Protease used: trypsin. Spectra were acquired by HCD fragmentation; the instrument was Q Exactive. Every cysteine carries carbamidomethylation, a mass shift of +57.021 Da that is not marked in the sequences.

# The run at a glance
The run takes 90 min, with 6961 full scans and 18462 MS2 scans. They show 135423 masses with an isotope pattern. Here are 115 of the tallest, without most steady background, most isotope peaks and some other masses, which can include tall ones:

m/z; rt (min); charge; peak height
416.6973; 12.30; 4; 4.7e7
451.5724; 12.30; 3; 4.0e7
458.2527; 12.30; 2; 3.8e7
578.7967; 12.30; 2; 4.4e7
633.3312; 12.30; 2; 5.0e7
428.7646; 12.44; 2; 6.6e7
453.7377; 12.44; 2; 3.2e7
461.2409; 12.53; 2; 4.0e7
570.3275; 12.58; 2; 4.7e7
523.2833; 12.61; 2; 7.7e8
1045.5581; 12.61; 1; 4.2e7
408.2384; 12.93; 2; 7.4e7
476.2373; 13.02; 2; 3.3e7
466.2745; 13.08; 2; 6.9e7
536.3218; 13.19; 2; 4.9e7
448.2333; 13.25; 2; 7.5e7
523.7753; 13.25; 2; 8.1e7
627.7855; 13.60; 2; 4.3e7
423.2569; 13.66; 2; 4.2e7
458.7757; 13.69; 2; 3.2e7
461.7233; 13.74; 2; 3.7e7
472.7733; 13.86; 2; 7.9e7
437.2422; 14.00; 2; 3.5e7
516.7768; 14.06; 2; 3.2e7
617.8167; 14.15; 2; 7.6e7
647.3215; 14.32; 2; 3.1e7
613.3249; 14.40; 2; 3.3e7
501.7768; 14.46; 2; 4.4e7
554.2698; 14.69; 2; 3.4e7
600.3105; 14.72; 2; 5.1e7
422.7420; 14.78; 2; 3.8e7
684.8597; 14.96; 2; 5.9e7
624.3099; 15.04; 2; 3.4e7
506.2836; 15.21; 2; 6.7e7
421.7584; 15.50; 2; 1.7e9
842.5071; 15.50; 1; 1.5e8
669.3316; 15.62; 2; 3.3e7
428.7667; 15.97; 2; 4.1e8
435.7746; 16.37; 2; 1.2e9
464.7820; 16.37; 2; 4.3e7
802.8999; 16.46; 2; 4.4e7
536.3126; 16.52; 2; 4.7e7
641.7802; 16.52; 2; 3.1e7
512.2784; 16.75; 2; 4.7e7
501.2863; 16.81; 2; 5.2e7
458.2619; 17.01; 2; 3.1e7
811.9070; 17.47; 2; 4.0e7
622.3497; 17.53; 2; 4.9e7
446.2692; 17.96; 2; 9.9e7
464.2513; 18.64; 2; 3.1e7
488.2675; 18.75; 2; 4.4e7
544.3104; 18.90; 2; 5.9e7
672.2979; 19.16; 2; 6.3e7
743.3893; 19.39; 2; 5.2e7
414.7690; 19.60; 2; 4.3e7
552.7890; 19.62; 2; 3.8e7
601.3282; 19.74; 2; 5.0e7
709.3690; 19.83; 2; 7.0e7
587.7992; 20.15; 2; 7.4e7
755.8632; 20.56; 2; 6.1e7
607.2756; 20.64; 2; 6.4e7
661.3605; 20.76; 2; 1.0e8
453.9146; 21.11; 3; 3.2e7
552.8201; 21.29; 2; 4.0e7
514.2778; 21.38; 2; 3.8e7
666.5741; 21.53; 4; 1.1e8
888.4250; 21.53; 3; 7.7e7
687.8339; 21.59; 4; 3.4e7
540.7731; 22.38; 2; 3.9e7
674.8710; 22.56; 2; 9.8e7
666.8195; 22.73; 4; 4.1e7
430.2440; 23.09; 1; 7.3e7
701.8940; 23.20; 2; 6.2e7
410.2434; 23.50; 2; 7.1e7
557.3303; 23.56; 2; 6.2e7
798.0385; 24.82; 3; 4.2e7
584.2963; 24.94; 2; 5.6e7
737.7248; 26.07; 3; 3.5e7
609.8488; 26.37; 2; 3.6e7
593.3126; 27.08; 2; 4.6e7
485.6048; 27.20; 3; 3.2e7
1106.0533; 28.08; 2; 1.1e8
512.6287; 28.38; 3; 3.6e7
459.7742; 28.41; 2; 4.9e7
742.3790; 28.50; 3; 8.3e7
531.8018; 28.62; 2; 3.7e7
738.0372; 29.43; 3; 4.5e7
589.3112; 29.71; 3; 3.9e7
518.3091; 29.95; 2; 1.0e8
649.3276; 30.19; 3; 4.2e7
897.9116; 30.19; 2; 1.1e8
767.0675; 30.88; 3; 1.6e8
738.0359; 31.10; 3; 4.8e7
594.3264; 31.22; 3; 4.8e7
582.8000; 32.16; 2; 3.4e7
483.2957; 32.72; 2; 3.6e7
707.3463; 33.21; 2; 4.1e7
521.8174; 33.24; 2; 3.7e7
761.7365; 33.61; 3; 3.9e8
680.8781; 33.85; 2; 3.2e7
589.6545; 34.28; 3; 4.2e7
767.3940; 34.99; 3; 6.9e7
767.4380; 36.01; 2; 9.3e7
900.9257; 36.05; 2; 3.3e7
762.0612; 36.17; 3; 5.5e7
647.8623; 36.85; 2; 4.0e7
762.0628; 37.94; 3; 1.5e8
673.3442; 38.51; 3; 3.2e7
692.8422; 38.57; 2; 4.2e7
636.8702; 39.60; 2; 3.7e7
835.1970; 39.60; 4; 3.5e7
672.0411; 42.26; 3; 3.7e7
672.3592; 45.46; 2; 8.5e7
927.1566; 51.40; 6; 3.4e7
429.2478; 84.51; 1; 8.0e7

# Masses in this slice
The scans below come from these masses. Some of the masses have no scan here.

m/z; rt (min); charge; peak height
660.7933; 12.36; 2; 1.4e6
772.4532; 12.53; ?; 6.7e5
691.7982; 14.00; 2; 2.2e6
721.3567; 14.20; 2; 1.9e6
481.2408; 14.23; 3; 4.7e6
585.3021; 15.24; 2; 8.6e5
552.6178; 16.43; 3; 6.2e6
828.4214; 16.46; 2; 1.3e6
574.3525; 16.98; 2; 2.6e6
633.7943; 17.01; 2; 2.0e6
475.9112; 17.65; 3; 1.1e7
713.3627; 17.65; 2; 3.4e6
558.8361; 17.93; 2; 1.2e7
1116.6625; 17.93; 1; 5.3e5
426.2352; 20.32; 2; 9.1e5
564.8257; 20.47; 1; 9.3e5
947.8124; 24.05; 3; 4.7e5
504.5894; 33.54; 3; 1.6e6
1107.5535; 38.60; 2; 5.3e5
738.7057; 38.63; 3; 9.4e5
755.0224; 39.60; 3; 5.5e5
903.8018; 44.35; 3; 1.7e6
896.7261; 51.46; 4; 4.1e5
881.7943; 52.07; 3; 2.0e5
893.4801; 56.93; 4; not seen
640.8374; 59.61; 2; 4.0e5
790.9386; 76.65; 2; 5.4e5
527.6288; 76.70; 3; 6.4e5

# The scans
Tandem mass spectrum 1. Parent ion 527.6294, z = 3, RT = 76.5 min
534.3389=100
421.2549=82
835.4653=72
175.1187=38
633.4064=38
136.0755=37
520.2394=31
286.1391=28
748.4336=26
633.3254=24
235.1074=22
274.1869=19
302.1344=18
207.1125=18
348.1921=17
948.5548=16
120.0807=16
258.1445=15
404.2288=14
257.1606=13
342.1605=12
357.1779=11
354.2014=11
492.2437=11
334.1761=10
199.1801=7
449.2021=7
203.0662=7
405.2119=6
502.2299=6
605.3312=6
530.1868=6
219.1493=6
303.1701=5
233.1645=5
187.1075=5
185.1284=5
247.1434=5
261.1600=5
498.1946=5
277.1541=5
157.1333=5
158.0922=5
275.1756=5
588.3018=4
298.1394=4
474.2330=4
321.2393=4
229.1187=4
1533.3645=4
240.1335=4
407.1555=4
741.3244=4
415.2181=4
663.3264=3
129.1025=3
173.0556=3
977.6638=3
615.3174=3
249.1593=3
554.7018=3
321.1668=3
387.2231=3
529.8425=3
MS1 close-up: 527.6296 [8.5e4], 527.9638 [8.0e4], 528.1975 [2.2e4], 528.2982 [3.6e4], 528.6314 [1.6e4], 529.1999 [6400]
ID: DGLYALISDVLFVR (confident)
What each peak is: [(120.0807, "Imm-F"), (136.0755, "Imm-Y"), (157.1333, "AL-CO internal"), (158.0922, "y1-NH3"), (173.0556, "b2"), (175.1187, "y1"), (185.1284, "AL internal"), (203.0662, "SD internal"), (207.1125, "YA-CO internal"), (219.1493, "FV-CO internal"), (233.1645, "LF-CO internal"), (235.1074, "YA internal"), (247.1434, "FV internal"), (249.1593, "LY-CO internal"), (257.1606, "y2-NH3"), (258.1445, "a3"), (261.1600, "LF internal"), (274.1869, "y2"), (277.1541, "LY internal"), (286.1391, "b3"), (302.1344, "SDV internal"), (334.1761, "GLY internal"), (348.1921, "LYA internal"), (404.2288, "y3-NH3"), (405.2119, "GLYA internal"), (415.2181, "ISDV internal"), (421.2549, "y3"), (449.2021, "b4"), (492.2437, "a5"), (502.2299, "b5-H2O"), (520.2394, "b5"), (534.3389, "y4"), (605.3312, "a6"), (615.3174, "b6-H2O"), (633.3254, "b6"), (633.4064, "y5"), (748.4336, "y6"), (835.4653, "y7"), (948.5548, "y8")]

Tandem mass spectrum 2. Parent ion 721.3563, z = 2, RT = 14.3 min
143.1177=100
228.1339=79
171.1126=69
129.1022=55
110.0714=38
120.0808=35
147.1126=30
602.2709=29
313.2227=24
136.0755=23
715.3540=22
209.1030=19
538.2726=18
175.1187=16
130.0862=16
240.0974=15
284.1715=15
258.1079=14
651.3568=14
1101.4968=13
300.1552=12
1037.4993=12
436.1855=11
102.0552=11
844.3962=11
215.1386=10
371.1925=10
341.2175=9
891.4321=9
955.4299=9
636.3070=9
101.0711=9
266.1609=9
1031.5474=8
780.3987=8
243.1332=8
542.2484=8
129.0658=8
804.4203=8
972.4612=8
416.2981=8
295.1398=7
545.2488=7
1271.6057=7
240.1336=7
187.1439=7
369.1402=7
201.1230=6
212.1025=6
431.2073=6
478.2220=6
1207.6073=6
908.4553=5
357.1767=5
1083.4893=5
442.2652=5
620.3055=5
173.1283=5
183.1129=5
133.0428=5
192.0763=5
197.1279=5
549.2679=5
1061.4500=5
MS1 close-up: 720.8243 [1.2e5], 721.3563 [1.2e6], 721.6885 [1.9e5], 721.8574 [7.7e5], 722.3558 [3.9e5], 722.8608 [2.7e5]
ID: AVGLEQELGNM[+15.9949]HK (probable)
What each peak is: [(101.0711, "Imm-Q"), (102.0552, "Imm-E"), (110.0714, "Imm-H"), (129.1022, "y1-H2O"), (130.0862, "y1-NH3"), (143.1177, "a2"), (147.1126, "y1"), (171.1126, "b2"), (215.1386, "LE-CO internal"), (228.1339, "b3"), (240.0974, "EQ-H2O internal"), (243.1332, "LE internal"), (258.1079, "EQ internal"), (266.1609, "y2-H2O"), (284.1715, "y2"), (300.1552, "GLE internal"), (313.2227, "a4"), (341.2175, "b4"), (371.1925, "LEQ internal"), (431.2073, "y3"), (478.2220, "y8-NH3 2+"), (538.2726, "y5-CH4SO"), (542.2484, "y9-H2O 2+"), (545.2488, "y4"), (602.2709, "y5"), (636.3070, "y11 2+"), (651.3568, "y6-CH4SO"), (715.3540, "y6"), (780.3987, "y7-CH4SO"), (844.3962, "y7"), (908.4553, "y8-CH4SO"), (955.4299, "y8-NH3"), (972.4612, "y8"), (1037.4993, "y9-CH4SO"), (1083.4893, "y9-H2O"), (1101.4968, "y9"), (1207.6073, "y11-CH4SO"), (1271.6057, "y11")]

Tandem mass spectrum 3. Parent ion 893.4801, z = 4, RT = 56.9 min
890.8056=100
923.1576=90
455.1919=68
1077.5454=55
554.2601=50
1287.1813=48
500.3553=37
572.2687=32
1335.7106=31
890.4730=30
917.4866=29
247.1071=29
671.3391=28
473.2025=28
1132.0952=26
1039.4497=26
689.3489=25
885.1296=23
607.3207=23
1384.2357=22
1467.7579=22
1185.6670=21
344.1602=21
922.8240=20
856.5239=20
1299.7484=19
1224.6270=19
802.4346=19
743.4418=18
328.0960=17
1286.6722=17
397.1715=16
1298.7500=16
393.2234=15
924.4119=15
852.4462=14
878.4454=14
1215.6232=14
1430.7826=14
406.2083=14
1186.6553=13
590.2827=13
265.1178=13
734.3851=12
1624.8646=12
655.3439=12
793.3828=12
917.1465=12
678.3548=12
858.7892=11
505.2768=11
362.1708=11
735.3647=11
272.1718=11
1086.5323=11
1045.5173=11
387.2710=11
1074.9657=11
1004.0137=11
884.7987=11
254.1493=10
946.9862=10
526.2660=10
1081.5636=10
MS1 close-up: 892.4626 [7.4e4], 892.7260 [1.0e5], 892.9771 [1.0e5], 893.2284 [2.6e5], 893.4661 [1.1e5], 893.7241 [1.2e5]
ID: EPYTVVIPPPNVTGVLHMGHMLN[+0.9840]NTIQDILVR as its M+2 isotope (possible); alternatively EPYTVVIPPPNVTGVLHMGHMLNN[+0.9840]TIQDILVR as its M+2 isotope (unlikely)
What each peak is for the first candidate: [(247.1071, "YT-H2O internal"), (265.1178, "YT internal"), (362.1708, "a3"), (387.2710, "y3"), (406.2083, "PPPN internal"), (473.2025, "b4-H2O"), (500.3553, "y4"), (505.2768, "PPPNV internal"), (572.2687, "b5-H2O"), (590.2827, "b5"), (671.3391, "b6-H2O"), (689.3489, "b6"), (743.4418, "y6"), (802.4346, "b7"), (856.5239, "y7"), (878.4454, "y15 2+"), (890.8056, "y24 3+"), (923.1576, "y25 3+"), (946.9862, "y16 2+"), (1081.5636, "y19 2+"), (1132.0952, "y20 2+"), (1186.6553, "y10"), (1287.1813, "y23 2+"), (1299.7484, "y11"), (1335.7106, "y24 2+"), (1384.2357, "y25 2+"), (1430.7826, "y12"), (1624.8646, "y14")]

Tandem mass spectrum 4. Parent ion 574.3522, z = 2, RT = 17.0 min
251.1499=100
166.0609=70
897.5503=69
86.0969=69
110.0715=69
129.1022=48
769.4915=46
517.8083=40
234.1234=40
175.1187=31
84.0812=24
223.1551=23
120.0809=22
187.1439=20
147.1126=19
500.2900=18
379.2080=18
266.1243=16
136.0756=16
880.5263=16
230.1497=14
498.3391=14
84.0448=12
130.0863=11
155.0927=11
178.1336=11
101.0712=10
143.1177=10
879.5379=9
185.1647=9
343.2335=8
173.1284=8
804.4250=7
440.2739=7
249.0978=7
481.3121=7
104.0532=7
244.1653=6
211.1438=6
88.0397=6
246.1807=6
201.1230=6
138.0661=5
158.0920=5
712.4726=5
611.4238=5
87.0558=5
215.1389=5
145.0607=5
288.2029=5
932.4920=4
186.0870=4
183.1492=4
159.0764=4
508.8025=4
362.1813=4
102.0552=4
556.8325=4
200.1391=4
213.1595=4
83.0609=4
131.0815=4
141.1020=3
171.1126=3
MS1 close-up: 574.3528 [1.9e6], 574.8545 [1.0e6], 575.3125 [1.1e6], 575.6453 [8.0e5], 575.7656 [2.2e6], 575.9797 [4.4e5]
ID: IHQGTLPILR (confident)
What each peak is: [(84.0448, "Imm-Q-NH3"), (86.0969, "Imm-L/I"), (101.0712, "Imm-Q"), (110.0715, "Imm-H"), (131.0815, "GT-CO internal"), (158.0920, "y1-NH3"), (159.0764, "GT internal"), (175.1187, "y1"), (183.1492, "LP-CO internal"), (186.0870, "QG internal"), (187.1439, "TL-CO internal"), (211.1438, "LP internal"), (215.1389, "TL internal"), (223.1551, "a2"), (251.1499, "b2"), (266.1243, "HQ internal"), (288.2029, "y2"), (362.1813, "b3-NH3"), (379.2080, "b3"), (440.2739, "y8-H2O 2+"), (481.3121, "y4-NH3"), (498.3391, "y4"), (508.8025, "y9-H2O 2+"), (517.8083, "y9 2+"), (611.4238, "y5"), (712.4726, "y6"), (769.4915, "y7"), (879.5379, "y8-H2O"), (880.5263, "y8-NH3"), (897.5503, "y8")]

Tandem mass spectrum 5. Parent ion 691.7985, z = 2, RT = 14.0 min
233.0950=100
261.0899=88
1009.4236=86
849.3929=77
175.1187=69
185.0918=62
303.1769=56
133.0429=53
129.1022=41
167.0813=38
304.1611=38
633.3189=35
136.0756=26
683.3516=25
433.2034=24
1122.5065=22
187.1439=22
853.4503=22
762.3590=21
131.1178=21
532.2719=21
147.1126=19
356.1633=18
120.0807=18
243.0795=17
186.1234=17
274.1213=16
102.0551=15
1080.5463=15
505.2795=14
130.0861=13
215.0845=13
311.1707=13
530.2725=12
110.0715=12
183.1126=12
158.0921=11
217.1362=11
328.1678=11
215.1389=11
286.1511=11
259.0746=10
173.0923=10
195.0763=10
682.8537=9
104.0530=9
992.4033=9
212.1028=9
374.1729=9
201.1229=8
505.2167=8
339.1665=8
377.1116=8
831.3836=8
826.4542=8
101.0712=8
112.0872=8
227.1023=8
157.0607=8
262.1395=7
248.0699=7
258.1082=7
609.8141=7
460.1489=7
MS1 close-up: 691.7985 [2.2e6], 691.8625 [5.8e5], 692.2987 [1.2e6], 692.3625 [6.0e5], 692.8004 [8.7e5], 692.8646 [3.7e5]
ID: EMICSETVEER (confident)
What each peak is: [(102.0551, "a1"), (104.0530, "Imm-M"), (112.0872, "Imm-R-NH3"), (133.0429, "Imm-C(cam)"), (158.0921, "y1-NH3"), (175.1187, "y1"), (183.1126, "TV-H2O internal"), (201.1229, "TV internal"), (233.0950, "a2"), (243.0795, "b2-H2O"), (248.0699, "CS internal"), (261.0899, "b2"), (274.1213, "IC internal"), (286.1511, "y2-H2O"), (304.1611, "y2"), (356.1633, "b3-H2O"), (374.1729, "b3"), (377.1116, "CSE internal"), (433.2034, "y3"), (505.2167, "y8 2+"), (532.2719, "y4"), (633.3189, "y5"), (762.3590, "y6"), (831.3836, "y7-H2O"), (849.3929, "y7"), (992.4033, "y8-NH3"), (1009.4236, "y8"), (1122.5065, "y9")]

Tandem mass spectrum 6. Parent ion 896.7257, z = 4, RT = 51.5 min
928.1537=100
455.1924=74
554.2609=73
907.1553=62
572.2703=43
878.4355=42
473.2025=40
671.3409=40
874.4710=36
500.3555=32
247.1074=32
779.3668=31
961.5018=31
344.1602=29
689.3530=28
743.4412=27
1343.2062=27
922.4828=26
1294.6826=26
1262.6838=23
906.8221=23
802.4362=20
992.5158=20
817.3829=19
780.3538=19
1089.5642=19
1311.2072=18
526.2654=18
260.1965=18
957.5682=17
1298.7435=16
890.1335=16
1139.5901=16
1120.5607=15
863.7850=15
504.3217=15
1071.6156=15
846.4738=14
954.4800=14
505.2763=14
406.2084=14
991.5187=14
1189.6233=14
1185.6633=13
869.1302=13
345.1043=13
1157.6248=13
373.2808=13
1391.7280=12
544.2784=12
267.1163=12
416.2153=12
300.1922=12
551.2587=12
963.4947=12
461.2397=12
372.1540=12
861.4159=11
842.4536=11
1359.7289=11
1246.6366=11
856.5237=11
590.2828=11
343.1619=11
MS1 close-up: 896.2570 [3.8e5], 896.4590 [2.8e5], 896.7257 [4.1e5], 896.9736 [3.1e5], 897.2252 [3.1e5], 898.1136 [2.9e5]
ID: EPYTVVIPPPNVTGVLHMGHM[+15.9949]LNNTIQDILVR (possible); alternatively EPYTVVIPPPNVTGVLHM[+15.9949]GHMLNNTIQDILVR (possible)
The site of the modification is ambiguous.
What each peak is for the first candidate: [(300.1922, "TVV internal"), (372.1540, "b3-H2O"), (406.2084, "PPPN internal"), (461.2397, "PYTV internal"), (473.2025, "b4-H2O"), (500.3555, "y4"), (505.2763, "PPPNV internal"), (572.2703, "b5-H2O"), (590.2828, "b5"), (671.3409, "b6-H2O"), (689.3530, "b6"), (743.4412, "y6"), (802.4362, "b7"), (856.5237, "y7"), (922.4828, "y16-CH4SO 2+"), (928.1537, "y25 3+"), (954.4800, "y16 2+"), (957.5682, "y8"), (992.5158, "b19-H2O 2+"), (1071.6156, "y9"), (1139.5901, "y20 2+"), (1185.6633, "y10"), (1189.6233, "b11-H2O"), (1262.6838, "y23-CH4SO 2+"), (1294.6826, "y23 2+"), (1298.7435, "y11"), (1311.2072, "y24-CH4SO 2+"), (1343.2062, "y24 2+"), (1359.7289, "y25-CH4SO 2+"), (1391.7280, "y25 2+")]

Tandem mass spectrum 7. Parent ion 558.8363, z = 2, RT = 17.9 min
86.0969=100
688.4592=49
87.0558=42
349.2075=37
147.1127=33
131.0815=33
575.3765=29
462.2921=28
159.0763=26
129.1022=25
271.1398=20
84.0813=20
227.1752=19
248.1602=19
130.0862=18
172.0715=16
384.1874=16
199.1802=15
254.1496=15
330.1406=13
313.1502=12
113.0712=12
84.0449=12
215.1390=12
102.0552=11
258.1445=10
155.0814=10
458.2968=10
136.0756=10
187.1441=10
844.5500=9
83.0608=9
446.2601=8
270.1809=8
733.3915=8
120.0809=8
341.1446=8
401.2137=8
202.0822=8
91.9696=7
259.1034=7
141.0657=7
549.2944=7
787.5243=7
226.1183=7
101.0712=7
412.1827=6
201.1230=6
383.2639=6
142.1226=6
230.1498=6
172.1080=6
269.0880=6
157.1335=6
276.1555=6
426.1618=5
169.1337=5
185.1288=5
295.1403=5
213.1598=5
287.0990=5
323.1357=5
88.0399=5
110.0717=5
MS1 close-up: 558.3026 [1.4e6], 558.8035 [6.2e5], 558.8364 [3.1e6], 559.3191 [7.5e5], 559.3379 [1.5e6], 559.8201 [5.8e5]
ID: ASNGVIIITTK (probable)
What each peak is: [(84.0813, "Imm-K-NH3"), (86.0969, "Imm-L/I"), (87.0558, "Imm-N"), (129.1022, "y1-H2O"), (130.0862, "y1-NH3"), (131.0815, "a2"), (141.0657, "b2-H2O"), (147.1127, "y1"), (159.0763, "b2"), (172.0715, "NG internal"), (187.1441, "IT-CO internal"), (199.1802, "II-CO internal"), (202.0822, "SN internal"), (213.1598, "VI internal"), (215.1390, "IT internal"), (227.1752, "II internal"), (230.1498, "y2-H2O"), (248.1602, "y2"), (259.1034, "SNG internal"), (270.1809, "GVI internal"), (271.1398, "NGV internal"), (330.1406, "b4"), (349.2075, "y3"), (383.2639, "GVII internal"), (412.1827, "b5-NH3"), (462.2921, "y4"), (575.3765, "y5"), (688.4592, "y6"), (787.5243, "y7"), (844.5500, "y8")]

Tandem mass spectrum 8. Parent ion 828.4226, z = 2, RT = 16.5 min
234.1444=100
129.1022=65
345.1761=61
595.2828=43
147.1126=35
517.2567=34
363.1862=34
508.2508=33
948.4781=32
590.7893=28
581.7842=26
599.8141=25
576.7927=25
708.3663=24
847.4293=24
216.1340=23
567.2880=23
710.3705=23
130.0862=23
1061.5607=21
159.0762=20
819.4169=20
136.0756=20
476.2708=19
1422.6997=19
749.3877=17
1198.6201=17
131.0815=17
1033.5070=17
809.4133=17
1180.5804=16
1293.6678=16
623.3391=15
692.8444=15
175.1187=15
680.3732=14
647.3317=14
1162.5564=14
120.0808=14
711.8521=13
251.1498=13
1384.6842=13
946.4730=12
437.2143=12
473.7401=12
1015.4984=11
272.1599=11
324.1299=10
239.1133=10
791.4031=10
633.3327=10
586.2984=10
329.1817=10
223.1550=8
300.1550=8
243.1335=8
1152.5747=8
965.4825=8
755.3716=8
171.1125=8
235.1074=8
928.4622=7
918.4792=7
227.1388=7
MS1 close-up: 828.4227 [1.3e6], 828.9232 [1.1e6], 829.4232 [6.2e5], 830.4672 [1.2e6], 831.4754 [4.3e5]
ID: not identified

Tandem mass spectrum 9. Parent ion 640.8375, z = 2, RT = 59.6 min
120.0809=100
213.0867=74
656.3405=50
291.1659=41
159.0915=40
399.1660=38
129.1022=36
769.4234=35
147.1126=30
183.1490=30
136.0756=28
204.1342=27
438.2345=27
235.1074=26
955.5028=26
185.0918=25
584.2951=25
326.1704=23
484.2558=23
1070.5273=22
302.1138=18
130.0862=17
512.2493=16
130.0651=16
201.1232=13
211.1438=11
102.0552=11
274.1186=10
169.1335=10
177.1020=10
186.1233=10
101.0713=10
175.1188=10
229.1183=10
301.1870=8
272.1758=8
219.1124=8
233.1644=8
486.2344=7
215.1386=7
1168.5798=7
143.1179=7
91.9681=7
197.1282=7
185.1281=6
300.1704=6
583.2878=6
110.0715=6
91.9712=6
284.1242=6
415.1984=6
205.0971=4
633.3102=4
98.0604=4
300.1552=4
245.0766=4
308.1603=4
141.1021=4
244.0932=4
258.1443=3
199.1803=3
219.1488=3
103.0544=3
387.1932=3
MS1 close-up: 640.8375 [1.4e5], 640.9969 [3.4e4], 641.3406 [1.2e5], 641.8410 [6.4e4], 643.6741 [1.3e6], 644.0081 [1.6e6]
ID: LPDWLAFFSGK (confident)
What each peak is: [(120.0809, "Imm-F"), (129.1022, "y1-H2O"), (130.0862, "y1-NH3"), (147.1126, "y1"), (159.0915, "Imm-W"), (183.1490, "a2"), (185.0918, "PD-CO internal"), (185.1281, "LA internal"), (186.1233, "y2-H2O"), (204.1342, "y2"), (211.1438, "b2"), (213.0867, "PD internal"), (219.1124, "AF internal"), (235.1074, "FS internal"), (272.1758, "WL-CO internal"), (274.1186, "DW-CO internal"), (291.1659, "y3"), (300.1704, "WL internal"), (302.1138, "DW internal"), (308.1603, "b3-H2O"), (326.1704, "b3"), (399.1660, "PDW internal"), (415.1984, "DWL internal"), (438.2345, "y4"), (484.2558, "a4"), (486.2344, "DWLA internal"), (512.2493, "b4"), (583.2878, "PDWLA internal"), (584.2951, "y10 2+"), (656.3405, "y6"), (769.4234, "y7"), (955.5028, "y8"), (1070.5273, "y9")]

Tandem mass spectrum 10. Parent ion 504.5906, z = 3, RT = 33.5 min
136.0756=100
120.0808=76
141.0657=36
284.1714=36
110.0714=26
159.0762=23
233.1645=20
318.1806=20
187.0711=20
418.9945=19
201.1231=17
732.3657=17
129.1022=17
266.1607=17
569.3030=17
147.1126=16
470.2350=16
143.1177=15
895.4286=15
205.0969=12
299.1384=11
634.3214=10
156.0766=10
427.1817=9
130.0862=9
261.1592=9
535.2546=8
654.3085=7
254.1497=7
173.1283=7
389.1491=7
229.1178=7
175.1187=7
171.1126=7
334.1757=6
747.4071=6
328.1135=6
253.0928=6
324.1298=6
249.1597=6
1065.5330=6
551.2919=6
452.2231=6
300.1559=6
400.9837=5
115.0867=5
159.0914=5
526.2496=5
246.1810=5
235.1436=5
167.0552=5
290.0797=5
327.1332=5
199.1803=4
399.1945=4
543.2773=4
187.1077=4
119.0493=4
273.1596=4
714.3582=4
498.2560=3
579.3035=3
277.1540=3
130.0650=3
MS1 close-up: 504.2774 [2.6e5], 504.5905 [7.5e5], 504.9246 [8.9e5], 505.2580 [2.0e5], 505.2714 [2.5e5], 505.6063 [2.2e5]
ID: ADLFGLYYVADHK (confident)
What each peak is: [(110.0714, "Imm-H"), (120.0808, "Imm-F"), (129.1022, "y1-H2O"), (130.0862, "y1-NH3"), (136.0756, "Imm-Y"), (143.1177, "GL-CO internal"), (147.1126, "y1"), (159.0762, "a2"), (171.1126, "GL internal"), (187.0711, "b2"), (201.1231, "DL-CO internal"), (205.0969, "FG internal"), (229.1178, "DL internal"), (233.1645, "LF-CO internal"), (249.1597, "LY-CO internal"), (253.0928, "DH internal"), (261.1592, "LF internal"), (266.1607, "y2-H2O"), (277.1540, "LY internal"), (284.1714, "y2"), (299.1384, "YY-CO internal"), (300.1559, "b3"), (318.1806, "LFG internal"), (324.1298, "ADH internal"), (327.1332, "YY internal"), (334.1757, "GLY internal"), (399.1945, "y3"), (452.2231, "y4-H2O"), (470.2350, "y4"), (551.2919, "y5-H2O"), (569.3030, "y5"), (714.3582, "y6-H2O"), (732.3657, "y6"), (895.4286, "y7"), (1065.5330, "y9")]
Further peaks fit a co-eluting peptide: VPDDVQILVCEVK (3+, m/z 505.27): y2 246.1810, b4 427.1817, b5 526.2496, y4 535.2546, y5 634.3214, b6 654.3085, y6 747.4071

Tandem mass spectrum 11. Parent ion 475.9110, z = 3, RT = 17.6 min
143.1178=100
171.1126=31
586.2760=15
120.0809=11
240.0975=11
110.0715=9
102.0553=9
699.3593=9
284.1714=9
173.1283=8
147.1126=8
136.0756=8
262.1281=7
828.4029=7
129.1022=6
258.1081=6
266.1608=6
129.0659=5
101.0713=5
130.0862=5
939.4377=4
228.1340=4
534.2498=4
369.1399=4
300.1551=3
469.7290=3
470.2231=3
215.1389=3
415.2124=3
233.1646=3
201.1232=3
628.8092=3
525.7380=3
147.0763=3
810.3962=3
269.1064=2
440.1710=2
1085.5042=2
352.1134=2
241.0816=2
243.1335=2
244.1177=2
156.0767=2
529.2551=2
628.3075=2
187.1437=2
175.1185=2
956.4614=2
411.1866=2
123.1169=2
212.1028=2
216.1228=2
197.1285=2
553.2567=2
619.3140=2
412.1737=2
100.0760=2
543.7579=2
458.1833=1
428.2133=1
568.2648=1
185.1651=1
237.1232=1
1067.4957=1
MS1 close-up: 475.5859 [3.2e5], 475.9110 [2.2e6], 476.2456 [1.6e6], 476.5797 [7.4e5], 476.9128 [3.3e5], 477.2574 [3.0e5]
Relative to scan 2, this peptide measures about 15.99 Da lighter. The peaks in common include that scan's b2, b3, y1 and y2. Moved by the same mass: that scan's y3 to 415.2124, y4 to 529.2551, y5 to 586.2760, y6 to 699.3593, y7 to 828.4029.
ID: AVGLEQELGNMHK (confident)
What each peak is: [(101.0713, "Imm-Q"), (102.0553, "Imm-E"), (110.0715, "Imm-H"), (129.1022, "y1-H2O"), (130.0862, "y1-NH3"), (143.1178, "a2"), (147.1126, "y1"), (171.1126, "b2"), (215.1389, "LE-CO internal"), (228.1340, "b3"), (240.0975, "EQ-H2O internal"), (243.1335, "LE internal"), (258.1081, "EQ internal"), (266.1608, "y2-H2O"), (269.1064, "MH internal"), (284.1714, "y2"), (300.1551, "GLE internal"), (415.2124, "y3"), (428.2133, "GLEQ internal"), (440.1710, "GNMH internal"), (469.7290, "y8-H2O 2+"), (470.2231, "y8-NH3 2+"), (529.2551, "y4"), (534.2498, "y9-H2O 2+"), (586.2760, "y5"), (628.3075, "y11 2+"), (628.8092, "y11 2+ M+1"), (699.3593, "y6"), (810.3962, "y7-H2O"), (828.4029, "y7"), (939.4377, "y8-NH3"), (956.4614, "y8"), (1067.4957, "y9-H2O"), (1085.5042, "y9")]

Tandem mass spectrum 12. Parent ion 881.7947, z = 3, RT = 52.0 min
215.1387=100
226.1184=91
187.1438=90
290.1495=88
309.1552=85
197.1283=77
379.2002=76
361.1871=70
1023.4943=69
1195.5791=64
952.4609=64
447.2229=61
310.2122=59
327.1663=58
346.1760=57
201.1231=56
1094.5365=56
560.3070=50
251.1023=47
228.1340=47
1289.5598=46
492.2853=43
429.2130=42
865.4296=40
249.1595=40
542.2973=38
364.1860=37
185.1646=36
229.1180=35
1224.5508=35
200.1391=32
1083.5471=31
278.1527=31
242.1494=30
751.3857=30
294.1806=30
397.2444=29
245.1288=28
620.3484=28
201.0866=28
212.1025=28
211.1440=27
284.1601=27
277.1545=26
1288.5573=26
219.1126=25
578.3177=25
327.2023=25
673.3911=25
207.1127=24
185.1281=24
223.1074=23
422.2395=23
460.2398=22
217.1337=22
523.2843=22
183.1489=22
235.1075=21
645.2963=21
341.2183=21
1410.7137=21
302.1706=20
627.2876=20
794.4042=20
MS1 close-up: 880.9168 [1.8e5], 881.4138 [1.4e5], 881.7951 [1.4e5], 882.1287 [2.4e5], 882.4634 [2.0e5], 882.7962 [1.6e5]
ID: ITISYIGFNPQTLTAASNMQITMK (confident)
What each peak is: [(187.1438, "a2"), (197.1283, "b2-H2O"), (215.1387, "b2"), (278.1527, "y2"), (284.1601, "TIS-H2O internal"), (302.1706, "TIS internal"), (309.1552, "PQT-H2O internal"), (310.2122, "b3-H2O"), (327.1663, "PQT internal"), (346.1760, "ISY-H2O internal"), (361.1871, "y3-H2O"), (364.1860, "ISY internal"), (379.2002, "y3"), (397.2444, "b4-H2O"), (492.2853, "y4"), (560.3070, "b5-H2O"), (578.3177, "b5"), (620.3484, "y5"), (673.3911, "b6-H2O"), (751.3857, "y6"), (865.4296, "y7"), (952.4609, "y8"), (1023.4943, "y9"), (1094.5365, "y10"), (1195.5791, "y11")]

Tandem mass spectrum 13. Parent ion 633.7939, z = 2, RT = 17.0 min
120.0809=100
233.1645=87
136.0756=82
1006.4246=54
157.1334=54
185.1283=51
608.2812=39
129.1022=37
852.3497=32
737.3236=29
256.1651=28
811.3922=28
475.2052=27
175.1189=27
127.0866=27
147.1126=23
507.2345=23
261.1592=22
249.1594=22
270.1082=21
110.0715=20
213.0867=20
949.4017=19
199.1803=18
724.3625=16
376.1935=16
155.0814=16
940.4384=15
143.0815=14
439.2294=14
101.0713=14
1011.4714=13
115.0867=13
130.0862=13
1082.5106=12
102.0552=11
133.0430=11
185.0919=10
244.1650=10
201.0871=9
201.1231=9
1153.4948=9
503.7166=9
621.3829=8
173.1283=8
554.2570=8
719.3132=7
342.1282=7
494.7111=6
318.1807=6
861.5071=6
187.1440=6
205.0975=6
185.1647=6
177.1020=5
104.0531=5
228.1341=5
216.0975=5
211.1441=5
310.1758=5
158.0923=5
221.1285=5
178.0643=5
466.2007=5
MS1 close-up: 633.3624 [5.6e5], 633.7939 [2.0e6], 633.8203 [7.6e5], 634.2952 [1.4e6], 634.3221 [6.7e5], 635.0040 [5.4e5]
ID: IFGPDETMSNR (confident)
What each peak is: [(102.0552, "Imm-E"), (104.0531, "Imm-M"), (120.0809, "Imm-F"), (127.0866, "GP-CO internal"), (155.0814, "GP internal"), (158.0923, "y1-NH3"), (175.1189, "y1"), (177.1020, "FG-CO internal"), (185.0919, "PD-CO internal"), (205.0975, "FG internal"), (213.0867, "PD internal"), (233.1645, "a2"), (261.1592, "b2"), (270.1082, "GPD internal"), (318.1807, "b3"), (342.1282, "PDE internal"), (376.1935, "y3"), (466.2007, "y8-H2O 2+"), (475.2052, "y8 2+"), (494.7111, "y9-H2O 2+"), (503.7166, "y9 2+"), (507.2345, "y4"), (608.2812, "y5"), (719.3132, "y6-H2O"), (737.3236, "y6"), (852.3497, "y7"), (949.4017, "y8"), (1006.4246, "y9"), (1153.4948, "y10")]

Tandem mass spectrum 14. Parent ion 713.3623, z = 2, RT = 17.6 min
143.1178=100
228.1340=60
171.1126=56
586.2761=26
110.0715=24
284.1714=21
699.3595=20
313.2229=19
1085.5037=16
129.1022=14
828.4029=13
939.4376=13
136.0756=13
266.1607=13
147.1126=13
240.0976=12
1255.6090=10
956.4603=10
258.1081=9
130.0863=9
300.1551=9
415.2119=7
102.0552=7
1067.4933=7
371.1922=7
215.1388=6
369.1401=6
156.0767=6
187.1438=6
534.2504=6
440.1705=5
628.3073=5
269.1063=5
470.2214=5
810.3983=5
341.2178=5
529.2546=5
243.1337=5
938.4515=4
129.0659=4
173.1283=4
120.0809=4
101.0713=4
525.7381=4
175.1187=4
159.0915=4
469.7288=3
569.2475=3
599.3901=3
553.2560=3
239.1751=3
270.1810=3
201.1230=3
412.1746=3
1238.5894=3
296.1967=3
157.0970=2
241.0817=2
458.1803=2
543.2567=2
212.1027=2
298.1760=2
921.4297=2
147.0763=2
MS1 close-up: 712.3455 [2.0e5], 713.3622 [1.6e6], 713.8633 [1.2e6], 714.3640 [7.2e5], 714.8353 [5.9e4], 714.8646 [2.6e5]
Same neutral mass as scan 11, in a different charge state and at about the same time. Shared peaks include that scan's y3, y4, y5, y6, y7, y8, y9 and y11 2+.
ID: AVGLEQELGNMHK (confident)
What each peak is: [(101.0713, "Imm-Q"), (102.0552, "Imm-E"), (110.0715, "Imm-H"), (129.1022, "y1-H2O"), (130.0863, "y1-NH3"), (143.1178, "a2"), (147.1126, "y1"), (157.0970, "VG internal"), (171.1126, "b2"), (215.1388, "LE-CO internal"), (228.1340, "b3"), (240.0976, "EQ-H2O internal"), (243.1337, "LE internal"), (258.1081, "EQ internal"), (266.1607, "y2-H2O"), (269.1063, "MH internal"), (270.1810, "VGL internal"), (284.1714, "y2"), (300.1551, "GLE internal"), (313.2229, "a4"), (341.2178, "b4"), (371.1922, "LEQ internal"), (415.2119, "y3"), (440.1705, "GNMH internal"), (469.7288, "y8-H2O 2+"), (470.2214, "y8-NH3 2+"), (529.2546, "y4"), (534.2504, "y9-H2O 2+"), (543.2567, "y9 2+"), (569.2475, "y5-NH3"), (586.2761, "y5"), (628.3073, "y11 2+"), (699.3595, "y6"), (810.3983, "y7-H2O"), (828.4029, "y7"), (938.4515, "y8-H2O"), (939.4376, "y8-NH3"), (956.4603, "y8"), (1067.4933, "y9-H2O"), (1085.5037, "y9"), (1238.5894, "y11-NH3"), (1255.6090, "y11")]

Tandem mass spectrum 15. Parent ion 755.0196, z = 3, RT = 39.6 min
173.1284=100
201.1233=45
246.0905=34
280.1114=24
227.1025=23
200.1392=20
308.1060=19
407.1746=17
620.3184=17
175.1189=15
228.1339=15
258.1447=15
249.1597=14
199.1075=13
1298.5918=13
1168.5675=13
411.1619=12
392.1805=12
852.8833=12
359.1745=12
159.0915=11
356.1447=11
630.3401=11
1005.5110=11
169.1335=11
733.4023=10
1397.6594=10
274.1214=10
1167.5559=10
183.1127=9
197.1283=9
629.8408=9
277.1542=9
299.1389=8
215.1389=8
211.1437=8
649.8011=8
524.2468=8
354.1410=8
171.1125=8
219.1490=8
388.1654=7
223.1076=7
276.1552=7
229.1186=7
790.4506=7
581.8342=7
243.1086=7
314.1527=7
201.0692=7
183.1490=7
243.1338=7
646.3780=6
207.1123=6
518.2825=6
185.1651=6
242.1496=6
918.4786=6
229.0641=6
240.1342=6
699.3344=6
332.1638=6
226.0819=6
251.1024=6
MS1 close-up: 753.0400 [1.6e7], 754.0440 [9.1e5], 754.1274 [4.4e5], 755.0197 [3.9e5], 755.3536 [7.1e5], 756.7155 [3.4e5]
ID: SLMNICFVMNDEYKELEK (confident)
What each peak is: [(173.1284, "a2"), (183.1127, "b2-H2O"), (201.1233, "b2"), (258.1447, "y2-H2O"), (276.1552, "y2"), (314.1527, "b3-H2O"), (332.1638, "b3"), (359.1745, "LMN internal"), (388.1654, "NIC internal"), (407.1746, "CFV internal"), (518.2825, "y4"), (646.3780, "y5"), (649.8011, "y10 2+"), (699.3344, "y11 2+"), (852.8833, "y13 2+"), (1167.5559, "y9"), (1168.5675, "y9 M+1"), (1298.5918, "y10"), (1397.6594, "y11")]

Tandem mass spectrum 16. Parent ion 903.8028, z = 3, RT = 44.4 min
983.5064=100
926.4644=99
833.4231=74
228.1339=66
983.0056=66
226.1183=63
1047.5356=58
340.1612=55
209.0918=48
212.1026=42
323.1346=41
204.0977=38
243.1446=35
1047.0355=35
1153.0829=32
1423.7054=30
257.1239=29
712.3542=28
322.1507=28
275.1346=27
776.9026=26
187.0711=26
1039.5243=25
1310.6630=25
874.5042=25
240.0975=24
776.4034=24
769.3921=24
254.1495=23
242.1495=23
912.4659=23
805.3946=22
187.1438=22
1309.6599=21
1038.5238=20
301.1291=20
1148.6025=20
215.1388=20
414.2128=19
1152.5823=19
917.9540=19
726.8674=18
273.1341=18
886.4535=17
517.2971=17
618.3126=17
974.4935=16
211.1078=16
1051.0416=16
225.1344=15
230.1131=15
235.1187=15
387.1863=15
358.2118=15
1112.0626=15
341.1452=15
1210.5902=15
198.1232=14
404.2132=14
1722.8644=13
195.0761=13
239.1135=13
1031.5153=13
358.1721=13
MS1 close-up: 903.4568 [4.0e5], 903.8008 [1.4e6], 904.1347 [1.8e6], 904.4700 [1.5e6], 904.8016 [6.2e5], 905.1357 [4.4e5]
ID: LNWPVGIGTPHVQDASYPFLIQEK (probable)
What each peak is: [(211.1078, "b2-NH3"), (228.1339, "b2"), (387.1863, "y3-NH3"), (404.2132, "y3"), (414.2128, "b3"), (517.2971, "y4"), (769.3921, "y13 2+"), (874.5042, "y7"), (886.4535, "y15 2+"), (1031.5153, "b19-H2O 2+"), (1148.6025, "y21 2+"), (1310.6630, "y11")]

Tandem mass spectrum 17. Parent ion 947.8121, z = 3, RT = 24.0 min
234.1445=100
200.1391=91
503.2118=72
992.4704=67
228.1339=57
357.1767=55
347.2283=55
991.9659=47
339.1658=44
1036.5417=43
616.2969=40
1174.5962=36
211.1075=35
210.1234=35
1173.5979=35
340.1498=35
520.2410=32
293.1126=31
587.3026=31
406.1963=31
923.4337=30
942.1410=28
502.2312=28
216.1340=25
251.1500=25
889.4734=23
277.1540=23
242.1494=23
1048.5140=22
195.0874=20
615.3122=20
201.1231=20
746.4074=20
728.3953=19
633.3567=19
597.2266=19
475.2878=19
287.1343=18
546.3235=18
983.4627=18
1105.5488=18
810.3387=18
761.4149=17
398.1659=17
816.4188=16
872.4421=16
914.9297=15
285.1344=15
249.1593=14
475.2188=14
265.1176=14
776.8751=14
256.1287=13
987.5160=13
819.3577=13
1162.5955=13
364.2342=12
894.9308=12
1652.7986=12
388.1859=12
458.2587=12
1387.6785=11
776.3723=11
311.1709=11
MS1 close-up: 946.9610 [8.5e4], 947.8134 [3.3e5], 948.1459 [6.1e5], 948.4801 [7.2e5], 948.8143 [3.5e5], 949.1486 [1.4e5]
ID: QVEYLLIHGTADDNVHFQQSAQLSK (confident)
What each peak is: [(195.0874, "HG internal"), (200.1391, "a2"), (201.1231, "LS internal"), (210.1234, "b2-H2O"), (211.1075, "b2-NH3"), (216.1340, "y2-H2O"), (228.1339, "b2"), (234.1445, "y2"), (242.1494, "QL internal"), (249.1593, "YL-CO internal"), (251.1500, "IH internal"), (265.1176, "EY-CO internal"), (277.1540, "YL internal"), (285.1344, "HF internal"), (287.1343, "QSA internal"), (293.1126, "EY internal"), (339.1658, "b3-H2O"), (340.1498, "b3-NH3"), (347.2283, "y3"), (357.1767, "b3"), (364.2342, "LIH internal"), (388.1859, "EYL-H2O internal"), (406.1963, "EYL internal"), (458.2587, "y4-NH3"), (475.2878, "y4"), (502.2312, "b4-H2O"), (503.2118, "b4-NH3"), (520.2410, "b4"), (546.3235, "y5"), (587.3026, "y10 2+"), (615.3122, "b5-H2O"), (616.2969, "b5-NH3"), (633.3567, "y6"), (728.3953, "b6-H2O"), (746.4074, "b6"), (761.4149, "y7"), (776.3723, "b14-H2O 2+"), (776.8751, "b14-H2O 2+ M+1"), (872.4421, "y8-NH3"), (889.4734, "y8"), (894.9308, "y16 2+"), (914.9297, "y17-NH3 2+"), (923.4337, "y17 2+"), (942.1410, "p-NH3 3+"), (983.4627, "y18-NH3 2+"), (991.9659, "y18 2+"), (992.4704, "y18 2+ M+1"), (1036.5417, "y9"), (1048.5140, "y19 2+"), (1173.5979, "y10"), (1174.5962, "y10 M+1")]

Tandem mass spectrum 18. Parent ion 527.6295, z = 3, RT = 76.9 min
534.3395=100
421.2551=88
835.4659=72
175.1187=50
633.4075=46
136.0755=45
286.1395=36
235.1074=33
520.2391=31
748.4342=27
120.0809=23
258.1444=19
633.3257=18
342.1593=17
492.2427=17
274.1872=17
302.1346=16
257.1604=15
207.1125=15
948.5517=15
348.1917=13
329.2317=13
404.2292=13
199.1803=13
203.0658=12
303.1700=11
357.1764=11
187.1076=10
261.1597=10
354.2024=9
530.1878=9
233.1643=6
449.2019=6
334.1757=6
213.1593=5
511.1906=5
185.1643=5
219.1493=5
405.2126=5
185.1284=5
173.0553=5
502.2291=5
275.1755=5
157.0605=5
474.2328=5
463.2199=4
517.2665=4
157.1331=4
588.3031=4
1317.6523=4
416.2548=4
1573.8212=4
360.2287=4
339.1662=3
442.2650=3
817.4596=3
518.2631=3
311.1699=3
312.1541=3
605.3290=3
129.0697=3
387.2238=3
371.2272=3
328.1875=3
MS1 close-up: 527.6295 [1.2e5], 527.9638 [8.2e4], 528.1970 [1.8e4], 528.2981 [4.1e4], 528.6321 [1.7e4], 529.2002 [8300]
The same precursor as scan 1 and at about the same time. The peaks in common include scan 1's y1, y2, y3, y4, y5, y6, y7 and y8.
ID: DGLYALISDVLFVR (confident)
What each peak is: [(120.0809, "Imm-F"), (136.0755, "Imm-Y"), (157.1331, "AL-CO internal"), (173.0553, "b2"), (175.1187, "y1"), (185.1284, "AL internal"), (185.1643, "VL-CO internal"), (203.0658, "SD internal"), (207.1125, "YA-CO internal"), (213.1593, "VL internal"), (233.1643, "LF-CO internal"), (235.1074, "YA internal"), (257.1604, "y2-NH3"), (258.1444, "a3"), (261.1597, "LF internal"), (274.1872, "y2"), (286.1395, "b3"), (302.1346, "SDV internal"), (328.1875, "DVL internal"), (334.1757, "GLY internal"), (348.1917, "LYA internal"), (360.2287, "VLF internal"), (404.2292, "y3-NH3"), (405.2126, "GLYA internal"), (421.2551, "y3"), (449.2019, "b4"), (492.2427, "a5"), (502.2291, "b5-H2O"), (520.2391, "b5"), (534.3395, "y4"), (605.3290, "a6"), (633.3257, "b6"), (633.4075, "y5"), (748.4342, "y6"), (817.4596, "y7-H2O"), (835.4659, "y7"), (948.5517, "y8")]

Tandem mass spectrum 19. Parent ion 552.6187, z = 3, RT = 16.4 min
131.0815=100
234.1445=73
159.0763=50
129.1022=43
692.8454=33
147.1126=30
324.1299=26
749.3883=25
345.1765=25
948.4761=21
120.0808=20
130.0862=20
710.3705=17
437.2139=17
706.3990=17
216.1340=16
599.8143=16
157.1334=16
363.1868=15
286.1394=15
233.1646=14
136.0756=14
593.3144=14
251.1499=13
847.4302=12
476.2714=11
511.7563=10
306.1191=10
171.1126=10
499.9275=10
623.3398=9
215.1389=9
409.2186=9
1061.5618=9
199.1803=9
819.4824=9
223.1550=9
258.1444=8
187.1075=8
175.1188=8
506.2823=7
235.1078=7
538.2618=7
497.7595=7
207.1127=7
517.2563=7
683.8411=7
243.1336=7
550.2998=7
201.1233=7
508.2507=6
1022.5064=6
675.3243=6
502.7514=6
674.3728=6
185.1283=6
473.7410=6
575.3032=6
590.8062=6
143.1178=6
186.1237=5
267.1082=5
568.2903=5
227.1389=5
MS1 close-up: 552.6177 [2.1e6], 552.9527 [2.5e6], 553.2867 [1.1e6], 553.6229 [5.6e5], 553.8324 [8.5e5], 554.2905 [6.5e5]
ID: not identified

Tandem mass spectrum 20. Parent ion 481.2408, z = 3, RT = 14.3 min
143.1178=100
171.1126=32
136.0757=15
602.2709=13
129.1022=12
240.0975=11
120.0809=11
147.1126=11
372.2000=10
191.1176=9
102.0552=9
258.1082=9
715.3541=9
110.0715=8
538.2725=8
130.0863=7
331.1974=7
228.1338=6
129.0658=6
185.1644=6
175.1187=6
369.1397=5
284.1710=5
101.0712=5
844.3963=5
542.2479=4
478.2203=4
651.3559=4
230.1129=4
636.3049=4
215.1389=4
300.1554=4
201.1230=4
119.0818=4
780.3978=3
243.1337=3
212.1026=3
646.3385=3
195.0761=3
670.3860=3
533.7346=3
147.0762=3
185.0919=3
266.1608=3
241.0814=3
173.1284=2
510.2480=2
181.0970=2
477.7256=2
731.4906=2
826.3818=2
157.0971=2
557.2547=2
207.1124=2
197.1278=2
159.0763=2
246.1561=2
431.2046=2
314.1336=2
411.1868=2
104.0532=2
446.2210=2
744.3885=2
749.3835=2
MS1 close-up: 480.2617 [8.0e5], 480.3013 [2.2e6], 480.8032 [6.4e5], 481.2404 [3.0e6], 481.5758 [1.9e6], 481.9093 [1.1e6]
The same neutral mass as scan 2, in a different charge state and at about the same time. Shared peaks include that scan's b3, y1, y2, y3, y5, y6, y7 and y11 2+.
ID: AVGLEQELGNM[+15.9949]HK (confident)
What each peak is: [(101.0712, "Imm-Q"), (102.0552, "Imm-E"), (104.0532, "Imm-M"), (110.0715, "Imm-H"), (129.1022, "y1-H2O"), (130.0863, "y1-NH3"), (143.1178, "a2"), (147.1126, "y1"), (157.0971, "VG internal"), (171.1126, "b2"), (215.1389, "LE-CO internal"), (228.1338, "b3"), (230.1129, "EQ-CO internal"), (240.0975, "EQ-H2O internal"), (243.1337, "LE internal"), (258.1082, "EQ internal"), (266.1608, "y2-H2O"), (284.1710, "y2"), (300.1554, "GLE internal"), (431.2046, "y3"), (477.7256, "y8-H2O 2+"), (478.2203, "y8-NH3 2+"), (538.2725, "y5-CH4SO"), (542.2479, "y9-H2O 2+"), (602.2709, "y5"), (636.3049, "y11 2+"), (651.3559, "y6-CH4SO"), (715.3541, "y6"), (780.3978, "y7-CH4SO"), (826.3818, "y7-H2O"), (844.3963, "y7")]

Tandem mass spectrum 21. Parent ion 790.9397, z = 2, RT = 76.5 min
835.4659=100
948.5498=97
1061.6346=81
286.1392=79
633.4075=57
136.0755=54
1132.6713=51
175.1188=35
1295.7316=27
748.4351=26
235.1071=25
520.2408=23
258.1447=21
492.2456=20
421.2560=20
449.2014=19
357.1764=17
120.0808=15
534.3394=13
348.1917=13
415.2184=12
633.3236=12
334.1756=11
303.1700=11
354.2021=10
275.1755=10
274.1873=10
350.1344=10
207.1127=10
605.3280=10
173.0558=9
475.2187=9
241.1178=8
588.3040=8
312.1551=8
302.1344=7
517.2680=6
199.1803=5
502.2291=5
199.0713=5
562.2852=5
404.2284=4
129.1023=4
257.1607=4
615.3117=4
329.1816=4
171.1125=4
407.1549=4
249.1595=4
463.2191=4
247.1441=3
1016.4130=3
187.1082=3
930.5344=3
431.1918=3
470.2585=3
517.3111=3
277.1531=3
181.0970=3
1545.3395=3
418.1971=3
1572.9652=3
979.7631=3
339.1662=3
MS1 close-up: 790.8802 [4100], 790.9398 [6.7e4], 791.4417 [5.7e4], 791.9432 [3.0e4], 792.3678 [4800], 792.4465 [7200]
Same neutral mass as scan 1, in a different charge state and at about the same time. Shared peaks include scan 1's y1, y2, y3, y4, y5, y6, y7 and y8.
ID: DGLYALISDVLFVR (confident)
What each peak is: [(120.0808, "Imm-F"), (136.0755, "Imm-Y"), (171.1125, "GL internal"), (173.0558, "b2"), (175.1188, "y1"), (207.1127, "YA-CO internal"), (235.1071, "YA internal"), (247.1441, "FV internal"), (249.1595, "LY-CO internal"), (257.1607, "y2-NH3"), (258.1447, "a3"), (274.1873, "y2"), (277.1531, "LY internal"), (286.1392, "b3"), (302.1344, "SDV internal"), (334.1756, "GLY internal"), (348.1917, "LYA internal"), (404.2284, "y3-NH3"), (415.2184, "ISDV internal"), (421.2560, "y3"), (431.1918, "b4-H2O"), (449.2014, "b4"), (492.2456, "a5"), (502.2291, "b5-H2O"), (517.3111, "y4-NH3"), (520.2408, "b5"), (534.3394, "y4"), (605.3280, "a6"), (615.3117, "b6-H2O"), (633.3236, "b6"), (633.4075, "y5"), (748.4351, "y6"), (835.4659, "y7"), (930.5344, "y8-H2O"), (948.5498, "y8"), (1061.6346, "y9"), (1132.6713, "y10"), (1295.7316, "y11")]

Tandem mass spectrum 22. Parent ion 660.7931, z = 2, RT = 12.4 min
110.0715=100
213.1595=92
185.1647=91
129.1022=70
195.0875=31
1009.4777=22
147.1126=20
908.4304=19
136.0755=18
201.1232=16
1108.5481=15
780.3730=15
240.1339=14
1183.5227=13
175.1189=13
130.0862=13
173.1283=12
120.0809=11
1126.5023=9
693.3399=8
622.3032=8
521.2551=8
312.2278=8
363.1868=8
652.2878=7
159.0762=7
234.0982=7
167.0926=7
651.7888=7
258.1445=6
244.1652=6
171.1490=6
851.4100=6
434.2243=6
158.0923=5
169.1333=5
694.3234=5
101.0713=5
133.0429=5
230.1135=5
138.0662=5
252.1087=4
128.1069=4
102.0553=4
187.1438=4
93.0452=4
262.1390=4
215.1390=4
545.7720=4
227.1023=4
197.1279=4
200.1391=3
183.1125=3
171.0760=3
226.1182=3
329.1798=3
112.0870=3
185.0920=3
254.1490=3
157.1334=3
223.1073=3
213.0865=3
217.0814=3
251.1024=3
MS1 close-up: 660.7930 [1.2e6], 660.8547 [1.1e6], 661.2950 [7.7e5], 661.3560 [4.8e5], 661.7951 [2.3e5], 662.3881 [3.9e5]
ID: HGGGGGGFGGGGFGSR (likely)
What each peak is: [(110.0715, "Imm-H"), (112.0870, "Imm-R-NH3"), (120.0809, "Imm-F"), (158.0923, "y1-NH3"), (167.0926, "a2"), (175.1189, "y1"), (195.0875, "b2"), (234.0982, "b3-H2O"), (252.1087, "b3"), (651.7888, "p-H2O 2+"), (652.2878, "p-NH3 2+"), (694.3234, "y8"), (1126.5023, "y14"), (1183.5227, "y15")]

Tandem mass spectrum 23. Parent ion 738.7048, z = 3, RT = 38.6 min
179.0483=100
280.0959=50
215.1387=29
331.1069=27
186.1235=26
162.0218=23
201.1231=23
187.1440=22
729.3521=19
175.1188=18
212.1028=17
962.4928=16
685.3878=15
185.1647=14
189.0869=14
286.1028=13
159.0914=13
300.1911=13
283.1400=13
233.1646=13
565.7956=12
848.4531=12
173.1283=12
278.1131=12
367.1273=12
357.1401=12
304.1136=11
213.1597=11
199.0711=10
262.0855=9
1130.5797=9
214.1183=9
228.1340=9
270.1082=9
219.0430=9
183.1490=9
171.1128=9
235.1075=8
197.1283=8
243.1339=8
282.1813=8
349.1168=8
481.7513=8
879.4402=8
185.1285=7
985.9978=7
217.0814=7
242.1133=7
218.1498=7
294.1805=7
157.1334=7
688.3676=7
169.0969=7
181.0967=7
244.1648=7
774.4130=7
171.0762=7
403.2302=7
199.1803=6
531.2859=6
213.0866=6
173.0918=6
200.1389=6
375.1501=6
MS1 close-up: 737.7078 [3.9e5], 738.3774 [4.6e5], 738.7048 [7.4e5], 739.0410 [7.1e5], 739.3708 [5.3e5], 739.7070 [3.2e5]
ID: STGKPTLYNVSLVLSDTASTC (probable)
What each peak is: [(171.0762, "b2-H2O"), (179.0483, "y1"), (189.0869, "b2"), (262.0855, "y2-H2O"), (280.0959, "y2"), (282.1813, "VSL-H2O internal"), (286.1028, "SDT-H2O internal"), (300.1911, "VSL internal"), (304.1136, "SDT internal"), (349.1168, "y3-H2O"), (367.1273, "y3"), (375.1501, "SDTA internal"), (481.7513, "b9 2+"), (531.2859, "b10 2+"), (565.7956, "b11-H2O 2+"), (685.3878, "b7"), (688.3676, "PTLYNV internal"), (848.4531, "b8"), (962.4928, "b9"), (1130.5797, "b11-H2O")]

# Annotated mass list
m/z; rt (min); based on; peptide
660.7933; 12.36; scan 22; HGGGGGGFGGGGFGSR (uncertain)
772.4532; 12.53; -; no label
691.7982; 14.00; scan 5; EMICSETVEER
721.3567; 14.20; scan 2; AVGLEQELGNM[+15.9949]HK
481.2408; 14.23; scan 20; AVGLEQELGNM[+15.9949]HK
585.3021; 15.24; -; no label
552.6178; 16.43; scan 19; no label
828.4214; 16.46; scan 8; no label
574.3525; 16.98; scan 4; IHQGTLPILR
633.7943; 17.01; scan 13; IFGPDETMSNR
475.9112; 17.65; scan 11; AVGLEQELGNMHK
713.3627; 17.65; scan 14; AVGLEQELGNMHK
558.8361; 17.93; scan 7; ASNGVIIITTK
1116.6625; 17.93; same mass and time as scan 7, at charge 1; ASNGVIIITTK
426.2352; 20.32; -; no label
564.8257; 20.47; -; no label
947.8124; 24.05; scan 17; QVEYLLIHGTADDNVHFQQSAQLSK
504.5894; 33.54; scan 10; ADLFGLYYVADHK
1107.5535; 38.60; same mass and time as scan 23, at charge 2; STGKPTLYNVSLVLSDTASTC
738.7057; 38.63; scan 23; STGKPTLYNVSLVLSDTASTC
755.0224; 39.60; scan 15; SLMNICFVMNDEYKELEK
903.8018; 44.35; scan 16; LNWPVGIGTPHVQDASYPFLIQEK
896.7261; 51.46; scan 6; EPYTVVIPPPNVTGVLHMGHM[+15.9949]LNNTIQDILVR (site uncertain)
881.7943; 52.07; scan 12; ITISYIGFNPQTLTAASNMQITMK
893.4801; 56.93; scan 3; EPYTVVIPPPNVTGVLHMGHMLN[+0.9840]NTIQDILVR as its M+2 isotope (uncertain)
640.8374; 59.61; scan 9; LPDWLAFFSGK
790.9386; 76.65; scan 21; DGLYALISDVLFVR
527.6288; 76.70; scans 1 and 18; DGLYALISDVLFVR